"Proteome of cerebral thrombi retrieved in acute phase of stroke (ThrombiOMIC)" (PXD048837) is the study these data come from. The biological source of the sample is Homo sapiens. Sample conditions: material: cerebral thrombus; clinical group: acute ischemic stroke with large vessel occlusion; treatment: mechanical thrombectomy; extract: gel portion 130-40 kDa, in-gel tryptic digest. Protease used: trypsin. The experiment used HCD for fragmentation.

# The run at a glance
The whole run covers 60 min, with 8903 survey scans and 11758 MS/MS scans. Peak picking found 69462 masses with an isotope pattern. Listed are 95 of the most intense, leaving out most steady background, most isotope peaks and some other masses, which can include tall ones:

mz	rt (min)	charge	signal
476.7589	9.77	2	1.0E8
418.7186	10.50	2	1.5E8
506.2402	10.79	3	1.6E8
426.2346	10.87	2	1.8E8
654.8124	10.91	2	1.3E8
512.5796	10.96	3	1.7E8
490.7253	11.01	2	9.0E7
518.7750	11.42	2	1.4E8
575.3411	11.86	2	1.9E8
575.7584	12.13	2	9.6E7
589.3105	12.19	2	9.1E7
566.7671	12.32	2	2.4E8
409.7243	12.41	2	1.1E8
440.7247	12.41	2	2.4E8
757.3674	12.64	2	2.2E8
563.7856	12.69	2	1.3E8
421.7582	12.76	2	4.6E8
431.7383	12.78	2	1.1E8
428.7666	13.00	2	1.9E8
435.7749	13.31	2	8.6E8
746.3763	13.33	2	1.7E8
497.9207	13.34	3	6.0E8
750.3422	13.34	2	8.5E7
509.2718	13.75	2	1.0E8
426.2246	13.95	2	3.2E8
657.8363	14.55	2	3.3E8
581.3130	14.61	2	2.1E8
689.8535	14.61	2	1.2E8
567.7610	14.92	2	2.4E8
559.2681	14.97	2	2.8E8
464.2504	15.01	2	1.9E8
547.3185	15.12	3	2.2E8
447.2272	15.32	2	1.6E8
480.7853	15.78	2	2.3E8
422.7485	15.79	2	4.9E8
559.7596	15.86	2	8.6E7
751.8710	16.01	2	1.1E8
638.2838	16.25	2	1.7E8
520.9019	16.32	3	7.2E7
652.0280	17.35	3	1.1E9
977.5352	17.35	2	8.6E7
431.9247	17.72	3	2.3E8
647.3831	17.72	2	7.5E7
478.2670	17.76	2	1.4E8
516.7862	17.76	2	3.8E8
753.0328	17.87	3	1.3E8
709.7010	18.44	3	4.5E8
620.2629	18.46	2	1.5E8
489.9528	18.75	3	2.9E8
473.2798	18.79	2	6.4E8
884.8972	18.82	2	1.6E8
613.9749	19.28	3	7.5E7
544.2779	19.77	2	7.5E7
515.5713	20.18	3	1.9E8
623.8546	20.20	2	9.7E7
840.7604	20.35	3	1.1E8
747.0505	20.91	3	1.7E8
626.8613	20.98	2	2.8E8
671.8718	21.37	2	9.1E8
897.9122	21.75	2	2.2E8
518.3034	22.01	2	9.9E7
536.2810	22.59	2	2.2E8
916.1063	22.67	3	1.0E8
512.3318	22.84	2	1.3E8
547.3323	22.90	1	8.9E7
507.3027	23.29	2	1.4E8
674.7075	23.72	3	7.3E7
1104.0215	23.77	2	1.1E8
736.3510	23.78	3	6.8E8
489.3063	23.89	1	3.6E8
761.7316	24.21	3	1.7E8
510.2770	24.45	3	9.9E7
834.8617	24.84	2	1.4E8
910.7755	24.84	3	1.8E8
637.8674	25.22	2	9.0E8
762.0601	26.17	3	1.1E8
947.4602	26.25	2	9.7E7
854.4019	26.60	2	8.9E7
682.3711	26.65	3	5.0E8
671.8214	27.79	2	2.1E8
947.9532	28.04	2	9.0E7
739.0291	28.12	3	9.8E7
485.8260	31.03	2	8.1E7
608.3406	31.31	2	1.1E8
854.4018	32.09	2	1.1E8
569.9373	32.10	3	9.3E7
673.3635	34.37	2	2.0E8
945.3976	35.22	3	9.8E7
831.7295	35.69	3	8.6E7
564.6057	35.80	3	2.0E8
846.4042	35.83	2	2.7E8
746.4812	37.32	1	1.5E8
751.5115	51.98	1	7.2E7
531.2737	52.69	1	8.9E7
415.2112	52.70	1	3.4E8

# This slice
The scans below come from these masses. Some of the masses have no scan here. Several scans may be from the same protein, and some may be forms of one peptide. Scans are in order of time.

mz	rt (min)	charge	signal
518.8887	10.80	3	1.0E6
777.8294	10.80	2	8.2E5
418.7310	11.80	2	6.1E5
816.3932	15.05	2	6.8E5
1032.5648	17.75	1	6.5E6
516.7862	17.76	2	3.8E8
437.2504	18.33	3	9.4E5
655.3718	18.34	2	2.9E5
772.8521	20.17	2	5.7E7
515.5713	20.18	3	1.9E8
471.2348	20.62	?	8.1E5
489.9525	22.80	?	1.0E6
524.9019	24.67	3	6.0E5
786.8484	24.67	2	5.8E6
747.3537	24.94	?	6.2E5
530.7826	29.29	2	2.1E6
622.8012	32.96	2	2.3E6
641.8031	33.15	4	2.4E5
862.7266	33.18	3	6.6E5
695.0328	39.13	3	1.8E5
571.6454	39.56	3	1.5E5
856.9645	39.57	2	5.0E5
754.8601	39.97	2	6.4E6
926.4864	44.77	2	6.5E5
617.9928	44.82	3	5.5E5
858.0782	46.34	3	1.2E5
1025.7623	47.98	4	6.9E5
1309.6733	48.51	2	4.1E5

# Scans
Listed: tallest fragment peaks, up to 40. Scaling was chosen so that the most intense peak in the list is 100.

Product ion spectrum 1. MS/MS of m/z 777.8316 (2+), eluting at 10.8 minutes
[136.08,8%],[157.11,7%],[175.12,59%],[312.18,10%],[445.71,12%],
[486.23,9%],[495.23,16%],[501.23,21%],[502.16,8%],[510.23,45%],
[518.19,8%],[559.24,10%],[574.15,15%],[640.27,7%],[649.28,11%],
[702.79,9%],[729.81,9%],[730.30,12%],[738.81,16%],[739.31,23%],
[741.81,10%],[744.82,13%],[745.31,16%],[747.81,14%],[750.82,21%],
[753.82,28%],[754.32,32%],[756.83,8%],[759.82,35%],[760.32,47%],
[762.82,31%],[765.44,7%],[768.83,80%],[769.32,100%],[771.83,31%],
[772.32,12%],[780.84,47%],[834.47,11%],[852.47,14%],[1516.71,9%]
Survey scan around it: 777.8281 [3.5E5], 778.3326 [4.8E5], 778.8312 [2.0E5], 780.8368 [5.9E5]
First choice: QEYDESGPSIVHR + a potassium ion in place of a proton (+37.956 Da) (site open)
Estimated probability: 0.90
From: Actin, cytoplasmic 2 (ACTG1, P63261) (or a close relative)
What each peak is:
m/z 136.08: immonium Y
m/z 157.11: y1-H2O
m/z 175.12: y1
m/z 312.18: y2
m/z 559.24: y10-NH3^2
m/z 649.28: y11^2
m/z 765.44: y7
m/z 768.83: precursor-H2O^2
m/z 769.32: precursor-NH3^2
m/z 834.47: y8-H2O
m/z 852.47: y8

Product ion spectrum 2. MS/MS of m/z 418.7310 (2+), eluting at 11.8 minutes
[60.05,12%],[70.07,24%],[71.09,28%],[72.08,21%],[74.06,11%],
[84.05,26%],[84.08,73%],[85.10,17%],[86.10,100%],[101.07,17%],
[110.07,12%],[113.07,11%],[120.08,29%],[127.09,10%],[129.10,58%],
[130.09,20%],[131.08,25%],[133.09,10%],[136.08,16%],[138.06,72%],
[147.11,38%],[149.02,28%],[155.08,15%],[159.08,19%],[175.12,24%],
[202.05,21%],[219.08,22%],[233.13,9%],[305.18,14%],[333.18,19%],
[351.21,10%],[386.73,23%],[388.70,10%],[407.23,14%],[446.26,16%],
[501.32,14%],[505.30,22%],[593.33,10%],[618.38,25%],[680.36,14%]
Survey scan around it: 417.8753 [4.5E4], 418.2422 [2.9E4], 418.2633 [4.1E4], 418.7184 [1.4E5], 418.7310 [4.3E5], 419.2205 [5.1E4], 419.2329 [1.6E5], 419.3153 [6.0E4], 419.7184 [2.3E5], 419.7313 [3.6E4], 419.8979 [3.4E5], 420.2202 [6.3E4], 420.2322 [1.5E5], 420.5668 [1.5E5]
First choice: AM[Oxidation]LSLGTK
Estimated probability: 0.99
From: Alpha-1-antitrypsin (SERPINA1, P01009) (or a close relative)
What each peak is:
m/z 60.05: immonium S
m/z 74.06: immonium T
m/z 84.08: immonium K-NH3
m/z 86.10: immonium L/I
m/z 129.10: y1-H2O
m/z 130.09: y1-NH3
m/z 147.11: y1
m/z 155.08: b2-CH4SO
m/z 219.08: b2
m/z 305.18: y3
m/z 386.73: precursor-CH4SO^2
m/z 505.30: y5
m/z 618.38: y6

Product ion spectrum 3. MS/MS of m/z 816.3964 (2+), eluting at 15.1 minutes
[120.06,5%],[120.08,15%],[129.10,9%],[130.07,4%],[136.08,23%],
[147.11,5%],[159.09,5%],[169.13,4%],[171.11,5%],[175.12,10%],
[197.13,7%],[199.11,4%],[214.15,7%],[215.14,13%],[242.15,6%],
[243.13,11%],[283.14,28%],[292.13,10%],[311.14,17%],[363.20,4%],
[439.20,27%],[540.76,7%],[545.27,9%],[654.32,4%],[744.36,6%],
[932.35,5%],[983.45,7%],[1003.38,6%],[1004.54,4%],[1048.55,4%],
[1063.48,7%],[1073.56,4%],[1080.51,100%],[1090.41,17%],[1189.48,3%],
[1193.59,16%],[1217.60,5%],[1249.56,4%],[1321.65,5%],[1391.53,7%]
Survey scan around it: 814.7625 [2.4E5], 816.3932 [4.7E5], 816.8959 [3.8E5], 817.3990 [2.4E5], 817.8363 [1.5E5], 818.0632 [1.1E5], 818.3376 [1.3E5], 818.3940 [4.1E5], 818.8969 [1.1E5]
First choice: FYQLPSNQYQSTR
Estimated probability: 0.99
From: Neutrophil collagenase (MMP8, P22894)
What each peak is:
m/z 120.08: immonium F
m/z 136.08: immonium Y
m/z 175.12: y1
m/z 214.15: internal QL-CO
m/z 242.15: internal QL
m/z 283.14: a2
m/z 292.13: internal YQ
m/z 311.14: b2
m/z 363.20: y3
m/z 439.20: b3
m/z 540.76: y9^2
m/z 654.32: y5
m/z 983.45: y8
m/z 1063.48: y9-NH3
m/z 1080.51: y9
m/z 1193.59: y10
m/z 1321.65: y11

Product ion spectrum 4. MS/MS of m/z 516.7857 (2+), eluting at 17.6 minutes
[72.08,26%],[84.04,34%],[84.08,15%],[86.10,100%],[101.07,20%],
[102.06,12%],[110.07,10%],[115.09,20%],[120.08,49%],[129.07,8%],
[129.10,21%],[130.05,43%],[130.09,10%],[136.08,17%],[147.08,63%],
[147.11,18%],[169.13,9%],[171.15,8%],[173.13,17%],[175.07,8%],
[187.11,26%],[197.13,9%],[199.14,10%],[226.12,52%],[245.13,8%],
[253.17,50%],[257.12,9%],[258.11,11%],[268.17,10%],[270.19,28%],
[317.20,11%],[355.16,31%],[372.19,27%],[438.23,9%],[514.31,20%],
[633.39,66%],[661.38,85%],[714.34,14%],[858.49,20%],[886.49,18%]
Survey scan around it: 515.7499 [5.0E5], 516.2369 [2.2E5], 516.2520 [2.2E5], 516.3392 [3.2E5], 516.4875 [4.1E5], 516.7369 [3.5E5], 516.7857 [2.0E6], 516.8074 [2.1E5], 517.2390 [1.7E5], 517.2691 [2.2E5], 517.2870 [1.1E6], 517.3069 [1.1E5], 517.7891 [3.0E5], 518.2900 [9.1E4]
First choice: IRPFFPQQ
Estimated probability: 0.98
From: Fibrinogen beta chain (FGB, P02675)
What each peak is:
m/z 84.04: immonium Q-NH3
m/z 86.10: immonium L/I
m/z 101.07: immonium Q
m/z 120.08: immonium F
m/z 129.07: y1-H2O
m/z 130.05: y1-NH3
m/z 147.08: y1
m/z 226.12: internal PQ
m/z 245.13: internal PF
m/z 253.17: b2-NH3
m/z 257.12: y2-H2O
m/z 258.11: y2-NH3
m/z 270.19: b2
m/z 355.16: y3-NH3
m/z 372.19: y3
m/z 514.31: b4
m/z 633.39: a5
m/z 661.38: b5
m/z 858.49: a7
m/z 886.49: b7

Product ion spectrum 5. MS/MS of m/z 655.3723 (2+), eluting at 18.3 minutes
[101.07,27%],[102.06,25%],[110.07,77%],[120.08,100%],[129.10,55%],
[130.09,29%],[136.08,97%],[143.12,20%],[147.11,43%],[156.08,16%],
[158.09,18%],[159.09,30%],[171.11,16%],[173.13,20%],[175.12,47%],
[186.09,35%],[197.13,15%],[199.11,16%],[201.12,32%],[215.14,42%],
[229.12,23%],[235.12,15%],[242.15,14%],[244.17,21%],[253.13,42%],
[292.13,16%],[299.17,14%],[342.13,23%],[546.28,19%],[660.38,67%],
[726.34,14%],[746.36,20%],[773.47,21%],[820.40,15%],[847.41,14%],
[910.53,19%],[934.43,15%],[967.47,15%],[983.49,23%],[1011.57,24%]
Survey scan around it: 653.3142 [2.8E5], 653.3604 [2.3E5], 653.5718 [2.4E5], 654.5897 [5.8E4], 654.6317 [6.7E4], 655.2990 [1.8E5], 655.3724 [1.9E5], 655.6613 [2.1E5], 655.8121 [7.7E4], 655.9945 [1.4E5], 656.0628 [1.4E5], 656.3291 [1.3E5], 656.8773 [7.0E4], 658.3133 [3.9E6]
First choice: NAITHLPAGIFR
Estimated probability: 0.99
From: Carboxypeptidase N subunit 2 (CPN2, P22792)
What each peak is:
m/z 110.07: immonium H
m/z 120.08: immonium F
m/z 158.09: a2
m/z 175.12: y1
m/z 186.09: b2
m/z 242.15: internal AGI
m/z 299.17: b3
m/z 660.38: y6
m/z 773.47: y7
m/z 910.53: y8
m/z 1011.57: y9

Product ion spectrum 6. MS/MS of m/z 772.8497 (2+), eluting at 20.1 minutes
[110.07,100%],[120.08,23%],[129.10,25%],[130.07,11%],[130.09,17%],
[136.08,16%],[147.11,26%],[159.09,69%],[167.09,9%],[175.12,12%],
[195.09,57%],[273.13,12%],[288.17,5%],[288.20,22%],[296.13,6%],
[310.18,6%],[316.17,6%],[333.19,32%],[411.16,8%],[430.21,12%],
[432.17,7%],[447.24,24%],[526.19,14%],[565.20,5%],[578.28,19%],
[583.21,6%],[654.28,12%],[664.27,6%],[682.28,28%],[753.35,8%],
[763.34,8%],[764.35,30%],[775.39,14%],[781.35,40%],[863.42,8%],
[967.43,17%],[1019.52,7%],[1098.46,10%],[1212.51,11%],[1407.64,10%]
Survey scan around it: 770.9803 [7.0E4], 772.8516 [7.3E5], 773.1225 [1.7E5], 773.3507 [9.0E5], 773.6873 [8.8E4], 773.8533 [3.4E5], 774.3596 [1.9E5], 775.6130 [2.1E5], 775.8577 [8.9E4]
First choice: HGTDDGVVWMNWK
Estimated probability: 0.99
From: Fibrinogen beta chain (FGB, P02675)
What each peak is:
m/z 110.07: immonium H
m/z 129.10: y1-H2O
m/z 130.09: y1-NH3
m/z 147.11: y1
m/z 159.09: immonium W
m/z 167.09: a2
m/z 195.09: b2
m/z 296.13: b3
m/z 316.17: y2-NH3
m/z 333.19: y2
m/z 411.16: b4
m/z 430.21: y3-NH3
m/z 432.17: internal WMN
m/z 447.24: y3
m/z 526.19: b5
m/z 565.20: b6-H2O
m/z 578.28: y4
m/z 583.21: b6
m/z 654.28: a7
m/z 664.27: b7-H2O
m/z 682.28: b7
m/z 753.35: a8
m/z 763.34: b8-H2O
m/z 764.35: y5
m/z 781.35: b8
m/z 863.42: y6
m/z 967.43: b9
m/z 1019.52: y8
m/z 1098.46: b10
m/z 1212.51: b11
m/z 1407.64: y12

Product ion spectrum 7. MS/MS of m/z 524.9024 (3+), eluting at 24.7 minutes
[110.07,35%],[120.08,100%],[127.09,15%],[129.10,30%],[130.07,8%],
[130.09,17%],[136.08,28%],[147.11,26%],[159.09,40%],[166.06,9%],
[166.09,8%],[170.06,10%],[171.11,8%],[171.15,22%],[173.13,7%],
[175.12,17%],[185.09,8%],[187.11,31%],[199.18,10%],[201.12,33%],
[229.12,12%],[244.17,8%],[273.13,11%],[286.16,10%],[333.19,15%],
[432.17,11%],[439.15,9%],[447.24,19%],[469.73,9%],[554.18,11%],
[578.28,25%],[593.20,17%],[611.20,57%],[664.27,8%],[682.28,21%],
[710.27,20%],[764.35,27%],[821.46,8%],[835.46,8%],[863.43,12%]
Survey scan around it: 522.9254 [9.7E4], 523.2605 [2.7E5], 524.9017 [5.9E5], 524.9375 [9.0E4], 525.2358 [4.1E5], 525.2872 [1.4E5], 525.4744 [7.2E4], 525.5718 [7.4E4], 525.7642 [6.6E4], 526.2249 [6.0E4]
Relative to scan 6, this peptide measures about 28.00 Da heavier. Shared peaks include scan 6's y1, y2, y3, y4, y5 and y6. Moved by the same mass: that scan's b4 to 439.15, b5 to 554.18, b6 to 611.20, b7 to 710.27.
First choice: [Formyl]-HGTDDGVVWMNWK
Estimated probability: 0.85
From: Fibrinogen beta chain (FGB, P02675)
What each peak is:
m/z 110.07: immonium H
m/z 129.10: y1-H2O
m/z 130.09: y1-NH3
m/z 147.11: y1
m/z 159.09: immonium W
m/z 166.06: b1
m/z 286.16: internal VW
m/z 333.19: y2
m/z 432.17: internal WMN
m/z 439.15: b4
m/z 447.24: y3
m/z 554.18: b5
m/z 578.28: y4
m/z 593.20: b6-H2O
m/z 611.20: b6
m/z 682.28: a7
m/z 710.27: b7
m/z 764.35: y5
m/z 863.43: y6

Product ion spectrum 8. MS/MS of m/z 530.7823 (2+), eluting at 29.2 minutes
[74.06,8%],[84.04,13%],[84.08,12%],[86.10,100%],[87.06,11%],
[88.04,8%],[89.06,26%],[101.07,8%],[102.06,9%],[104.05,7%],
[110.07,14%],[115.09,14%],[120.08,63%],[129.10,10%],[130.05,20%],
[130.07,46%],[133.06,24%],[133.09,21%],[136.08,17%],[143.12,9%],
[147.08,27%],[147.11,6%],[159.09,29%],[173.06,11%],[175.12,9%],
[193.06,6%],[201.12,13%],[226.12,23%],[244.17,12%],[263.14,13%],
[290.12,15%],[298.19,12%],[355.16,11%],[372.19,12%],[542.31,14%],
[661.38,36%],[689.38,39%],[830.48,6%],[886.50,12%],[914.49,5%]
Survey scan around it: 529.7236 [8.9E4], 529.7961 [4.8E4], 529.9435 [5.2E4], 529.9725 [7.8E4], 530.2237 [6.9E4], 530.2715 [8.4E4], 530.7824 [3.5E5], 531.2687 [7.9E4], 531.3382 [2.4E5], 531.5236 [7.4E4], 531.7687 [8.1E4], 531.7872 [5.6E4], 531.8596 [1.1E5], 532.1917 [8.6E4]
Compared with scan 4, this peptide measures about 27.99 Da heavier. The peaks in common include that scan's y1 and y3. Moved by the same mass: scan 4's b2 to 298.19, b4 to 542.31, b5 to 689.38, b7 to 914.49.
First choice: [Formyl]-IRPFFPQQ
Estimated probability: 0.75
From: Fibrinogen beta chain (FGB, P02675), if the peptide is right
What each peak is:
m/z 84.04: immonium Q-NH3
m/z 86.10: immonium L/I
m/z 101.07: immonium Q
m/z 120.08: immonium F
m/z 130.05: y1-NH3
m/z 147.08: y1
m/z 226.12: internal PQ
m/z 298.19: b2
m/z 355.16: y3-NH3
m/z 372.19: y3
m/z 542.31: b4
m/z 661.38: a5
m/z 689.38: b5
m/z 886.50: a7
m/z 914.49: b7

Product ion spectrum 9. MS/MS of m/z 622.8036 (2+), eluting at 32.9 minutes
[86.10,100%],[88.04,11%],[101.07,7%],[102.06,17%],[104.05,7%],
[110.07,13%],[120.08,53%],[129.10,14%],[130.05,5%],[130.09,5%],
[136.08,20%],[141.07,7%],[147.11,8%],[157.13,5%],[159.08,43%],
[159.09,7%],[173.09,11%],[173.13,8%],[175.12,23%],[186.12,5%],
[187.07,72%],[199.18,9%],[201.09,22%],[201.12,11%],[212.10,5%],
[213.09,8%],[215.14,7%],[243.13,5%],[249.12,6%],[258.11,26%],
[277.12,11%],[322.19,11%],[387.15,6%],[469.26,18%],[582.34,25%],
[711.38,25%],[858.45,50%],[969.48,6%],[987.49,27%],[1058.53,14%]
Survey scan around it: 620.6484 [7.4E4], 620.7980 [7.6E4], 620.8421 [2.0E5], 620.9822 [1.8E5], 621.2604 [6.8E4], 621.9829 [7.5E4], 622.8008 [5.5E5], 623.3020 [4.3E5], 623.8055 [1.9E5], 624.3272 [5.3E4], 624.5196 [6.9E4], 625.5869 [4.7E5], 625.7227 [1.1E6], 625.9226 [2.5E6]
First choice: DAAEFELFFR
Estimated probability: 0.99
From: Nicotinate phosphoribosyltransferase (NAPRT, Q6XQN6)
What each peak is:
m/z 86.10: immonium L/I
m/z 88.04: a1
m/z 102.06: immonium E
m/z 120.08: immonium F
m/z 159.08: a2
m/z 173.09: internal AE-CO
m/z 175.12: y1
m/z 187.07: b2
m/z 201.09: internal AE
m/z 215.14: internal EL-CO
m/z 243.13: internal EL
m/z 249.12: internal EF-CO
m/z 258.11: b3
m/z 277.12: internal EF
m/z 322.19: y2
m/z 387.15: b4
m/z 469.26: y3
m/z 582.34: y4
m/z 711.38: y5
m/z 858.45: y6
m/z 969.48: y7-H2O
m/z 987.49: y7
m/z 1058.53: y8

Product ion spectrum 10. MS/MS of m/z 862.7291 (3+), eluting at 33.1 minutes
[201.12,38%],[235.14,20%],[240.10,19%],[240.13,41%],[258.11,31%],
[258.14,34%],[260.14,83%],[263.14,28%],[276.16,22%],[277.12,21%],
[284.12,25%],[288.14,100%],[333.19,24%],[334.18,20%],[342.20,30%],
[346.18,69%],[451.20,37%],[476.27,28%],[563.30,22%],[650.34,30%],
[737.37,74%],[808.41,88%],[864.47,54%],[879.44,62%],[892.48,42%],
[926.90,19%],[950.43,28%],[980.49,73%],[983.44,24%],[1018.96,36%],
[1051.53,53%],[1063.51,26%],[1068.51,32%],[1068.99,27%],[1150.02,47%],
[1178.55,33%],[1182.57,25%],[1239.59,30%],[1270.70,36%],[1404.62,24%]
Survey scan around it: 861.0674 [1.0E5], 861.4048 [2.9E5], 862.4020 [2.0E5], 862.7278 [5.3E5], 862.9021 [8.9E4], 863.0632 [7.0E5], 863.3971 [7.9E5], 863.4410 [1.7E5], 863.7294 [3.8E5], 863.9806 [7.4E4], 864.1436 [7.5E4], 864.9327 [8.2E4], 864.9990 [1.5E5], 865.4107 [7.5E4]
First choice: LC[Propionamide]YVALDFEQEMATAASSSSLEK + a sodium ion in place of a proton (+21.982 Da) (site open)
Estimated probability: 0.90
From: Actin, cytoplasmic 2 (ACTG1, P63261) (or a close relative)
What each peak is:
m/z 201.12: internal SL
m/z 235.14: internal YV-CO
m/z 240.10: internal EQ-H2O
m/z 258.11: internal EQ
m/z 258.14: y2-H2O
m/z 260.14: a2
m/z 263.14: internal YV
m/z 276.16: y2
m/z 277.12: internal FE
m/z 288.14: b2
m/z 334.18: internal YVA
m/z 451.20: b3
m/z 476.27: y4
m/z 563.30: y5
m/z 650.34: y6
m/z 737.37: y7
m/z 808.41: y8
m/z 879.44: y9
m/z 926.90: y17^2
m/z 980.49: y10
m/z 983.44: y18^2
m/z 1018.96: y19^2
m/z 1051.53: y11
m/z 1068.51: y20^2
m/z 1150.02: y21^2
m/z 1182.57: y12
m/z 1404.62: b11

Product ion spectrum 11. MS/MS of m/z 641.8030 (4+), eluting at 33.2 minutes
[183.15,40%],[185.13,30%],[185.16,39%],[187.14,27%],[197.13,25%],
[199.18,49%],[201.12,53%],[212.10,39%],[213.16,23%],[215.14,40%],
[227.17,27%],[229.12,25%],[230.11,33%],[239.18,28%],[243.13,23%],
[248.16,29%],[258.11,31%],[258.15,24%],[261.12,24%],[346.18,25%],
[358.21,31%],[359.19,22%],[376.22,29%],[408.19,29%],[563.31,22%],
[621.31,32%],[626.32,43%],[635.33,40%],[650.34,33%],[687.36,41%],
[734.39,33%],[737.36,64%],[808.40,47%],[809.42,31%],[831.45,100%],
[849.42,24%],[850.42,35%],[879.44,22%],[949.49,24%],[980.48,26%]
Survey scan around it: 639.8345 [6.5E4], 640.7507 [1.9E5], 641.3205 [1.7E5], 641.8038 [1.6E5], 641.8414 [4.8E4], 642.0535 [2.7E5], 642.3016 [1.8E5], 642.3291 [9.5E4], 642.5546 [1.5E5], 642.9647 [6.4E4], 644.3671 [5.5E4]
Against scan 10, the neutral mass is about 21.98 Da lighter. The peaks in common include that scan's y5, y6, y7, y8, y9 and y10.
First choice: LC[Propionamide]YVALDFEQEMATAASSSSLEK
Estimated probability: 0.90
From: Actin, cytoplasmic 2 (ACTG1, P63261) (or a close relative)
What each peak is:
m/z 212.10: internal AAS-H2O
m/z 230.11: internal AAS
m/z 258.15: y2-H2O
m/z 563.31: y5
m/z 621.31: b5
m/z 650.34: y6
m/z 734.39: b6
m/z 737.36: y7
m/z 808.40: y8
m/z 849.42: b7
m/z 879.44: y9
m/z 980.48: y10

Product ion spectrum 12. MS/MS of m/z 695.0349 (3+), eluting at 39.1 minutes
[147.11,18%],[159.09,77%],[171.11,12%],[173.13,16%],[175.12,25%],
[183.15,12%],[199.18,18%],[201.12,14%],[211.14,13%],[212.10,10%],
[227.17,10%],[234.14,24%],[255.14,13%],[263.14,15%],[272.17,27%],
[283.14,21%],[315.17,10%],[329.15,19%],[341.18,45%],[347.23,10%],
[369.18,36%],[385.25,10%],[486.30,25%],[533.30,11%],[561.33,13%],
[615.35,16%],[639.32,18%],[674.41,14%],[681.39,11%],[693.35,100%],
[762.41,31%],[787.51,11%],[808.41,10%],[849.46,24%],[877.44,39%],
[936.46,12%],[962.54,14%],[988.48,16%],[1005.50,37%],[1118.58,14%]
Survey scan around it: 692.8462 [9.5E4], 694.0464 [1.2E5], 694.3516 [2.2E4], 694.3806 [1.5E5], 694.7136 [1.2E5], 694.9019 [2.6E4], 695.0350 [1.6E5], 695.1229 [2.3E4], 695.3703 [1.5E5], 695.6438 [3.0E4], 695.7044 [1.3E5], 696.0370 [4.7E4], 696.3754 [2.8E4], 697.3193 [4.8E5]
First choice: IGGSILASLSTFQQM[Oxidation]WISK
Estimated probability: 0.90
From: Actin, cytoplasmic 2 (ACTG1, P63261) (or a close relative)
What each peak is:
m/z 147.11: y1
m/z 159.09: immonium W
m/z 171.11: b2
m/z 234.14: y2
m/z 315.17: b4
m/z 347.23: y3
m/z 681.39: b8-H2O
m/z 808.41: y6
m/z 936.46: y7

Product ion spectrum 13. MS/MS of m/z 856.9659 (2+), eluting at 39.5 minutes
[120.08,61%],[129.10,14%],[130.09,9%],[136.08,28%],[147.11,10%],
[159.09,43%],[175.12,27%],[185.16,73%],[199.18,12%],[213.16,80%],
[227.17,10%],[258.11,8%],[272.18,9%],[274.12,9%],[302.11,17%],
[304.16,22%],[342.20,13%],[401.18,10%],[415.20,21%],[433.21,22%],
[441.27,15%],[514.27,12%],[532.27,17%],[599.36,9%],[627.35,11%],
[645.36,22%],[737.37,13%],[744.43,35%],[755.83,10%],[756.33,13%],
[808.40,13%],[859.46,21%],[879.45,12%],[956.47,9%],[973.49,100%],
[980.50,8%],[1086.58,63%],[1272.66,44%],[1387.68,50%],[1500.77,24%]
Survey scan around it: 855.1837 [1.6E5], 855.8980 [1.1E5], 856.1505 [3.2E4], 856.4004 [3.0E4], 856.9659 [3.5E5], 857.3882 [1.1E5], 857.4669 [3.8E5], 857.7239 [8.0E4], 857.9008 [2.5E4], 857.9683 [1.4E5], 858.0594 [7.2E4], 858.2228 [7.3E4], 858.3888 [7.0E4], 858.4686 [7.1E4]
First choice: VLLDWINDVLVEER
Estimated probability: 0.99
From: Beta-parvin (PARVB, Q9HBI1)
What each peak is:
m/z 159.09: immonium W
m/z 175.12: y1
m/z 185.16: a2
m/z 199.18: internal LL-CO
m/z 213.16: b2
m/z 227.17: internal LL
m/z 274.12: internal DW-CO
m/z 302.11: internal DW
m/z 304.16: y2
m/z 342.20: internal LLD
m/z 415.20: y3-H2O
m/z 433.21: y3
m/z 441.27: b4
m/z 514.27: y4-H2O
m/z 532.27: y4
m/z 599.36: a5
m/z 627.35: b5
m/z 645.36: y5
m/z 744.43: y6
m/z 859.46: y7
m/z 956.47: y8-NH3
m/z 973.49: y8
m/z 1086.58: y9
m/z 1272.66: y10
m/z 1387.68: y11
m/z 1500.77: y12

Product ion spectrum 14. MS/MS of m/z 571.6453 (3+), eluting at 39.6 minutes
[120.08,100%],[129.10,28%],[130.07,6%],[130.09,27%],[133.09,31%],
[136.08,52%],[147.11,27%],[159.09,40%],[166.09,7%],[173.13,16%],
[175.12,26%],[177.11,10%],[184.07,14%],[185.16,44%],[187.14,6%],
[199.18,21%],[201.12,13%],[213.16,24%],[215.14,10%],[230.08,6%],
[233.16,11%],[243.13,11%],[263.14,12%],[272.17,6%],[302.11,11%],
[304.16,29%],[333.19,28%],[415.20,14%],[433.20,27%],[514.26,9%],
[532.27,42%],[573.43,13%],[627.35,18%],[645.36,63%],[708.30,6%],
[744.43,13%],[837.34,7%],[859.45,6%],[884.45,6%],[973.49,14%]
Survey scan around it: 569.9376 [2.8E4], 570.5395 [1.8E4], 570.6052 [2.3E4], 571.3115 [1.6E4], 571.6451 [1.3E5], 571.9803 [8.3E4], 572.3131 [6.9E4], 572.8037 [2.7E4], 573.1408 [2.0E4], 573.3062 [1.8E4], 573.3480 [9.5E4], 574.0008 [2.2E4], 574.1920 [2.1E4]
The same neutral mass as scan 13, in a different charge state and at about the same time. The peaks in common include that scan's y1, y2, y3, y4, y5, y6, y7 and y8.
First choice: VLLDWINDVLVEER
Estimated probability: 0.99
From: Beta-parvin (PARVB, Q9HBI1)
What each peak is:
m/z 159.09: immonium W
m/z 175.12: y1
m/z 185.16: a2
m/z 213.16: b2
m/z 230.08: internal ND
m/z 302.11: internal DW
m/z 304.16: y2
m/z 415.20: y3-H2O
m/z 433.20: y3
m/z 514.26: y4-H2O
m/z 532.27: y4
m/z 627.35: b5
m/z 645.36: y5
m/z 744.43: y6
m/z 859.45: y7
m/z 973.49: y8

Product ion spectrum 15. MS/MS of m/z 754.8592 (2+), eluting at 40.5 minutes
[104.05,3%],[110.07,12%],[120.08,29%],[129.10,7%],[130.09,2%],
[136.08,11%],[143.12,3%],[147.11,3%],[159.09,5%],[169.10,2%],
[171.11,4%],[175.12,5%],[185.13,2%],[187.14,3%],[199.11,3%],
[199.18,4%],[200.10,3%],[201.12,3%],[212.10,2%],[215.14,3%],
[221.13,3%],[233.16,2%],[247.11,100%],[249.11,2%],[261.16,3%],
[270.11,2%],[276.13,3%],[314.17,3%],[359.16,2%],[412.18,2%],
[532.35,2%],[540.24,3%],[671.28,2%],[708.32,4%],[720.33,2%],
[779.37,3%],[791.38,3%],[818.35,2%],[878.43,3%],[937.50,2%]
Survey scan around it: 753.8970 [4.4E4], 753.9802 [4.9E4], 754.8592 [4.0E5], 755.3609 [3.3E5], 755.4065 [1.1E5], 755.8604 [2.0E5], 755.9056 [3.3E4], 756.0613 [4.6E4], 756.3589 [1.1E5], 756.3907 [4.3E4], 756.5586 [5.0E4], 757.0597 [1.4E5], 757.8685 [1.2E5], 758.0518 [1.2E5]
First choice: GTEAAGAMFLEAIPM
Estimated probability: 0.60
From: Alpha-1-antitrypsin (SERPINA1, P01009), if the peptide is right
What each peak is:
m/z 104.05: immonium M
m/z 120.08: immonium F
m/z 185.13: internal AI
m/z 200.10: internal AAG
m/z 233.16: internal FL-CO
m/z 247.11: y2
m/z 261.16: internal FL
m/z 270.11: b3-H2O
m/z 359.16: b4
m/z 412.18: b5-H2O
m/z 540.24: b7-H2O
m/z 671.28: b8-H2O
m/z 818.35: b9-H2O

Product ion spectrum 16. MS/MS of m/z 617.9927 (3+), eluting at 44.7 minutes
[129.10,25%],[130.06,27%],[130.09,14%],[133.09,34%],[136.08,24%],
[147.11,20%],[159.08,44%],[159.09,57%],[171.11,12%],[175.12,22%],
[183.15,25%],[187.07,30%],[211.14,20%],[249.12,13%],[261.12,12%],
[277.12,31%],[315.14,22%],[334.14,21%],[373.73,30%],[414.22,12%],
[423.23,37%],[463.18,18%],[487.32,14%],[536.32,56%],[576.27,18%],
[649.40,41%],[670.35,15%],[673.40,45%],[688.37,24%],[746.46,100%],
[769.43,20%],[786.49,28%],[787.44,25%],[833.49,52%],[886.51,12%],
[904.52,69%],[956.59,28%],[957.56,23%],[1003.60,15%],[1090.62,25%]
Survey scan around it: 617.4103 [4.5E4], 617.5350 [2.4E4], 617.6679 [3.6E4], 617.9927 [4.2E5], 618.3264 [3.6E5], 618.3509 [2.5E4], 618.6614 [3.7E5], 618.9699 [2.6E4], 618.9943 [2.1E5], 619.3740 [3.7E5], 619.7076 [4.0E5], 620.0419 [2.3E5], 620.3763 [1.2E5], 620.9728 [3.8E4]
First choice: DAFELWSVASPLIFTR
Estimated probability: 0.99
From: Neutrophil collagenase (MMP8, P22894)
What each peak is:
m/z 159.08: a2
m/z 159.09: immonium W
m/z 171.11: internal VA
m/z 175.12: y1
m/z 183.15: internal PL-CO
m/z 187.07: b2
m/z 211.14: internal PL
m/z 249.12: internal FT
m/z 277.12: internal FE
m/z 334.14: b3
m/z 373.73: y6^2
m/z 423.23: y3
m/z 463.18: b4
m/z 536.32: y4
m/z 576.27: b5
m/z 649.40: y5
m/z 746.46: y6
m/z 833.49: y7
m/z 886.51: y8-H2O
m/z 904.52: y8
m/z 1003.60: y9
m/z 1090.62: y10

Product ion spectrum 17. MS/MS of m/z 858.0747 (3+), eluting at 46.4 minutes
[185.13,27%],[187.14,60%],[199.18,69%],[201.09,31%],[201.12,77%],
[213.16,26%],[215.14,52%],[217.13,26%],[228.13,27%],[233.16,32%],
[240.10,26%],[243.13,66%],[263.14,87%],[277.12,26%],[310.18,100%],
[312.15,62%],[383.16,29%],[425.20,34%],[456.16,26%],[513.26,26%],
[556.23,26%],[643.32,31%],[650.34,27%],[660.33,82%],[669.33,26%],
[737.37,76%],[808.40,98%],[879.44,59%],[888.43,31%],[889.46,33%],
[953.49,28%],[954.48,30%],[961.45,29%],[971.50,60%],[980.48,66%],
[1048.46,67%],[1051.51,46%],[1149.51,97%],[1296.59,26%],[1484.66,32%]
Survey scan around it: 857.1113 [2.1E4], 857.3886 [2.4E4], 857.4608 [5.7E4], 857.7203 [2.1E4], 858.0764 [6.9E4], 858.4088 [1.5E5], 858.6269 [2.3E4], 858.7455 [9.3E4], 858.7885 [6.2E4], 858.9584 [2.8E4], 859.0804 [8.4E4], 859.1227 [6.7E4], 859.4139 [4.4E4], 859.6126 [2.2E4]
First choice: QAAELFLDTVSTFTSYELMDYK
Estimated probability: 0.99
From: 26S proteasome non-ATPase regulatory subunit 6 (PSMD6, Q15008)
What each peak is:
m/z 310.18: y2
m/z 383.16: b4-NH3
m/z 425.20: y3
m/z 513.26: b5
m/z 556.23: y4
m/z 643.32: b6-NH3
m/z 660.33: b6
m/z 669.33: y5
m/z 888.43: b8
m/z 971.50: b9-H2O
m/z 1048.46: y8
m/z 1149.51: y9
m/z 1296.59: y10
m/z 1484.66: y12

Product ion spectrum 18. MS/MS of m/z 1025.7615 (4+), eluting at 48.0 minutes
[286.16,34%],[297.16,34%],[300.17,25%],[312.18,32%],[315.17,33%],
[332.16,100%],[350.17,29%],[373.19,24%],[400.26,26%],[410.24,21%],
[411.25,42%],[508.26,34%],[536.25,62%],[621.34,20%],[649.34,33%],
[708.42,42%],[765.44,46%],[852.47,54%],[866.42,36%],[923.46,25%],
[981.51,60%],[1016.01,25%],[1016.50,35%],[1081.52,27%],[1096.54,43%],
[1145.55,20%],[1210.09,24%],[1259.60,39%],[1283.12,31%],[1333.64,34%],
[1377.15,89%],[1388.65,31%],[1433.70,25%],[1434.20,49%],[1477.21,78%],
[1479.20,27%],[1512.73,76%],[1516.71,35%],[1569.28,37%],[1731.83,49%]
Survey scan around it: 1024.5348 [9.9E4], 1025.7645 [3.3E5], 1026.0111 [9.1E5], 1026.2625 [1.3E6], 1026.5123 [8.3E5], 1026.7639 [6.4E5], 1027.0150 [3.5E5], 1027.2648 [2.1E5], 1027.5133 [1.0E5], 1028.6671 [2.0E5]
Against scan 1, this peptide measures about 2545.37 Da heavier. The peaks in common include that scan's y2, y7 and y8.
First choice: YSVWIGGSILASLSTFQQMWISKQEYDESGPSIVHR
Estimated probability: 0.99
From: Actin, cytoplasmic 2 (ACTG1, P63261) (or a close relative)
What each peak is:
m/z 286.16: internal VW
m/z 300.17: internal WI
m/z 312.18: y2
m/z 315.17: internal IGGS
m/z 332.16: b3-H2O
m/z 350.17: b3
m/z 373.19: internal SVW
m/z 411.25: y3
m/z 508.26: a4
m/z 536.25: b4
m/z 621.34: a5
m/z 649.34: b5
m/z 708.42: y6
m/z 765.44: y7
m/z 852.47: y8
m/z 866.42: y15^2
m/z 981.51: y9
m/z 1016.01: y17^2
m/z 1016.50: y17^2 13C
m/z 1081.52: y18^2
m/z 1096.54: y10
m/z 1145.55: y19^2
m/z 1259.60: y11
m/z 1283.12: y21^2
m/z 1333.64: y22^2
m/z 1377.15: y23^2
m/z 1388.65: y12
m/z 1433.70: y24^2
m/z 1434.20: y24^2 13C
m/z 1477.21: y25^2
m/z 1512.73: y26^2
m/z 1516.71: y13
m/z 1569.28: y27^2
m/z 1731.83: y15

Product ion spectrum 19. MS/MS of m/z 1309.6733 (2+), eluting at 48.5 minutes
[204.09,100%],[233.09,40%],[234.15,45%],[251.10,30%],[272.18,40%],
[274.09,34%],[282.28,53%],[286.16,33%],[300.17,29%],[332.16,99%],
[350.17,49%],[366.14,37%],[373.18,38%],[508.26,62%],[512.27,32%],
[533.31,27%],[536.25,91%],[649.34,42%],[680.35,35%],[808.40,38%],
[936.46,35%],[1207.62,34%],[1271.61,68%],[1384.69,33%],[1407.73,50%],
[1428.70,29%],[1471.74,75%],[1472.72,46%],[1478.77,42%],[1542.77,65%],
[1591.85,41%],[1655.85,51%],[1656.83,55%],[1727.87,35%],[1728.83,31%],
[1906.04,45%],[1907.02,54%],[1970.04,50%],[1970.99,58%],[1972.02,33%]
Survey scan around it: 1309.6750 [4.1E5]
Compared with scan 12, the neutral mass is about 535.25 Da heavier. The peaks in common include scan 12's y2, y6 and y7.
First choice: YSVWIGGSILASLSTFQQM[Oxidation]WISK
Estimated probability: 0.99
From: Actin, cytoplasmic 2 (ACTG1, P63261) (or a close relative)
What each peak is:
m/z 233.09: b2-H2O
m/z 234.15: y2
m/z 251.10: b2
m/z 272.18: internal WI-CO
m/z 286.16: internal VW
m/z 300.17: internal WI
m/z 332.16: b3-H2O
m/z 350.17: b3
m/z 373.18: internal SVW
m/z 508.26: a4
m/z 533.31: y4
m/z 536.25: b4
m/z 649.34: b5
m/z 680.35: y5
m/z 808.40: y6
m/z 936.46: y7
m/z 1207.62: y10-CH4SO
m/z 1271.61: y10
m/z 1384.69: y11
m/z 1407.73: y12-CH4SO
m/z 1471.74: y12
m/z 1478.77: y13-CH4SO
m/z 1542.77: y13
m/z 1591.85: y14-CH4SO
m/z 1655.85: y14

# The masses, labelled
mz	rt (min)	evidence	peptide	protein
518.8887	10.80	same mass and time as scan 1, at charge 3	QEYDESGPSIVHR plus a potassium ion in place of a proton (+37.956 Da), site not determined	ACTG1 (or a close relative)
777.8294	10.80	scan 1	QEYDESGPSIVHR with a potassium ion in place of a proton (+37.956 Da) (unlocalised)	ACTG1 (or a close relative)
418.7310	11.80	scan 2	AM[Oxidation]LSLGTK	SERPINA1 (or a close relative)
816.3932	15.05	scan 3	FYQLPSNQYQSTR	MMP8
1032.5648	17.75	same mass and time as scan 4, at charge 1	IRPFFPQQ	FGB
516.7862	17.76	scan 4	IRPFFPQQ	FGB
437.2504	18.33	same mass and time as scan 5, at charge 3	NAITHLPAGIFR	CPN2
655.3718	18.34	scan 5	NAITHLPAGIFR	CPN2
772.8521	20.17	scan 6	HGTDDGVVWMNWK	FGB
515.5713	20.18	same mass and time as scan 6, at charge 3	HGTDDGVVWMNWK	FGB
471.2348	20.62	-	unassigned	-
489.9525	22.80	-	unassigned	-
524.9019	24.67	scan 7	[Formyl]-HGTDDGVVWMNWK	FGB
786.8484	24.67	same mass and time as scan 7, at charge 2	[Formyl]-HGTDDGVVWMNWK	FGB
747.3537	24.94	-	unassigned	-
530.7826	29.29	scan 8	[Formyl]-IRPFFPQQ (uncertain)	FGB, if the peptide is right
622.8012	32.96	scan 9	DAAEFELFFR	NAPRT
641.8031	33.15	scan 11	LC[Propionamide]YVALDFEQEMATAASSSSLEK	ACTG1 (or a close relative)
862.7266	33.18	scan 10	LC[Propionamide]YVALDFEQEMATAASSSSLEK with a sodium ion in place of a proton (+21.982 Da) (unlocalised)	ACTG1 (or a close relative)
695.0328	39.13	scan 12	IGGSILASLSTFQQM[Oxidation]WISK	ACTG1 (or a close relative)
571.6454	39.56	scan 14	VLLDWINDVLVEER	PARVB
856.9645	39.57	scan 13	VLLDWINDVLVEER	PARVB
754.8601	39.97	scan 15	GTEAAGAMFLEAIPM (uncertain)	SERPINA1, if the peptide is right
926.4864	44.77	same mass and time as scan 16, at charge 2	DAFELWSVASPLIFTR	MMP8
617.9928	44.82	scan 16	DAFELWSVASPLIFTR	MMP8
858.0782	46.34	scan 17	QAAELFLDTVSTFTSYELMDYK	PSMD6
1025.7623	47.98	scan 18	YSVWIGGSILASLSTFQQMWISKQEYDESGPSIVHR	ACTG1 (or a close relative)
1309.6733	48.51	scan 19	YSVWIGGSILASLSTFQQM[Oxidation]WISK	ACTG1 (or a close relative)

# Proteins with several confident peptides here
- Scans 1, 10, 11, 12, 18 and 19: 5 peptides of Actin, cytoplasmic 2 (ACTG1, P63261). These scans cover residues 216-238 and 337-372 of its 375 residues. Each could also come from a close relative.
- Scans 3 and 16: 2 peptides of Neutrophil collagenase (MMP8, P22894). These scans cover residues 40-52 and 135-150 of its 467 residues.
- Scans 4, 6 and 7: 2 peptides of Fibrinogen beta chain (FGB, P02675). These scans cover residues 459-471 and 484-491 of its 491 residues. Scan 8 may belong here too.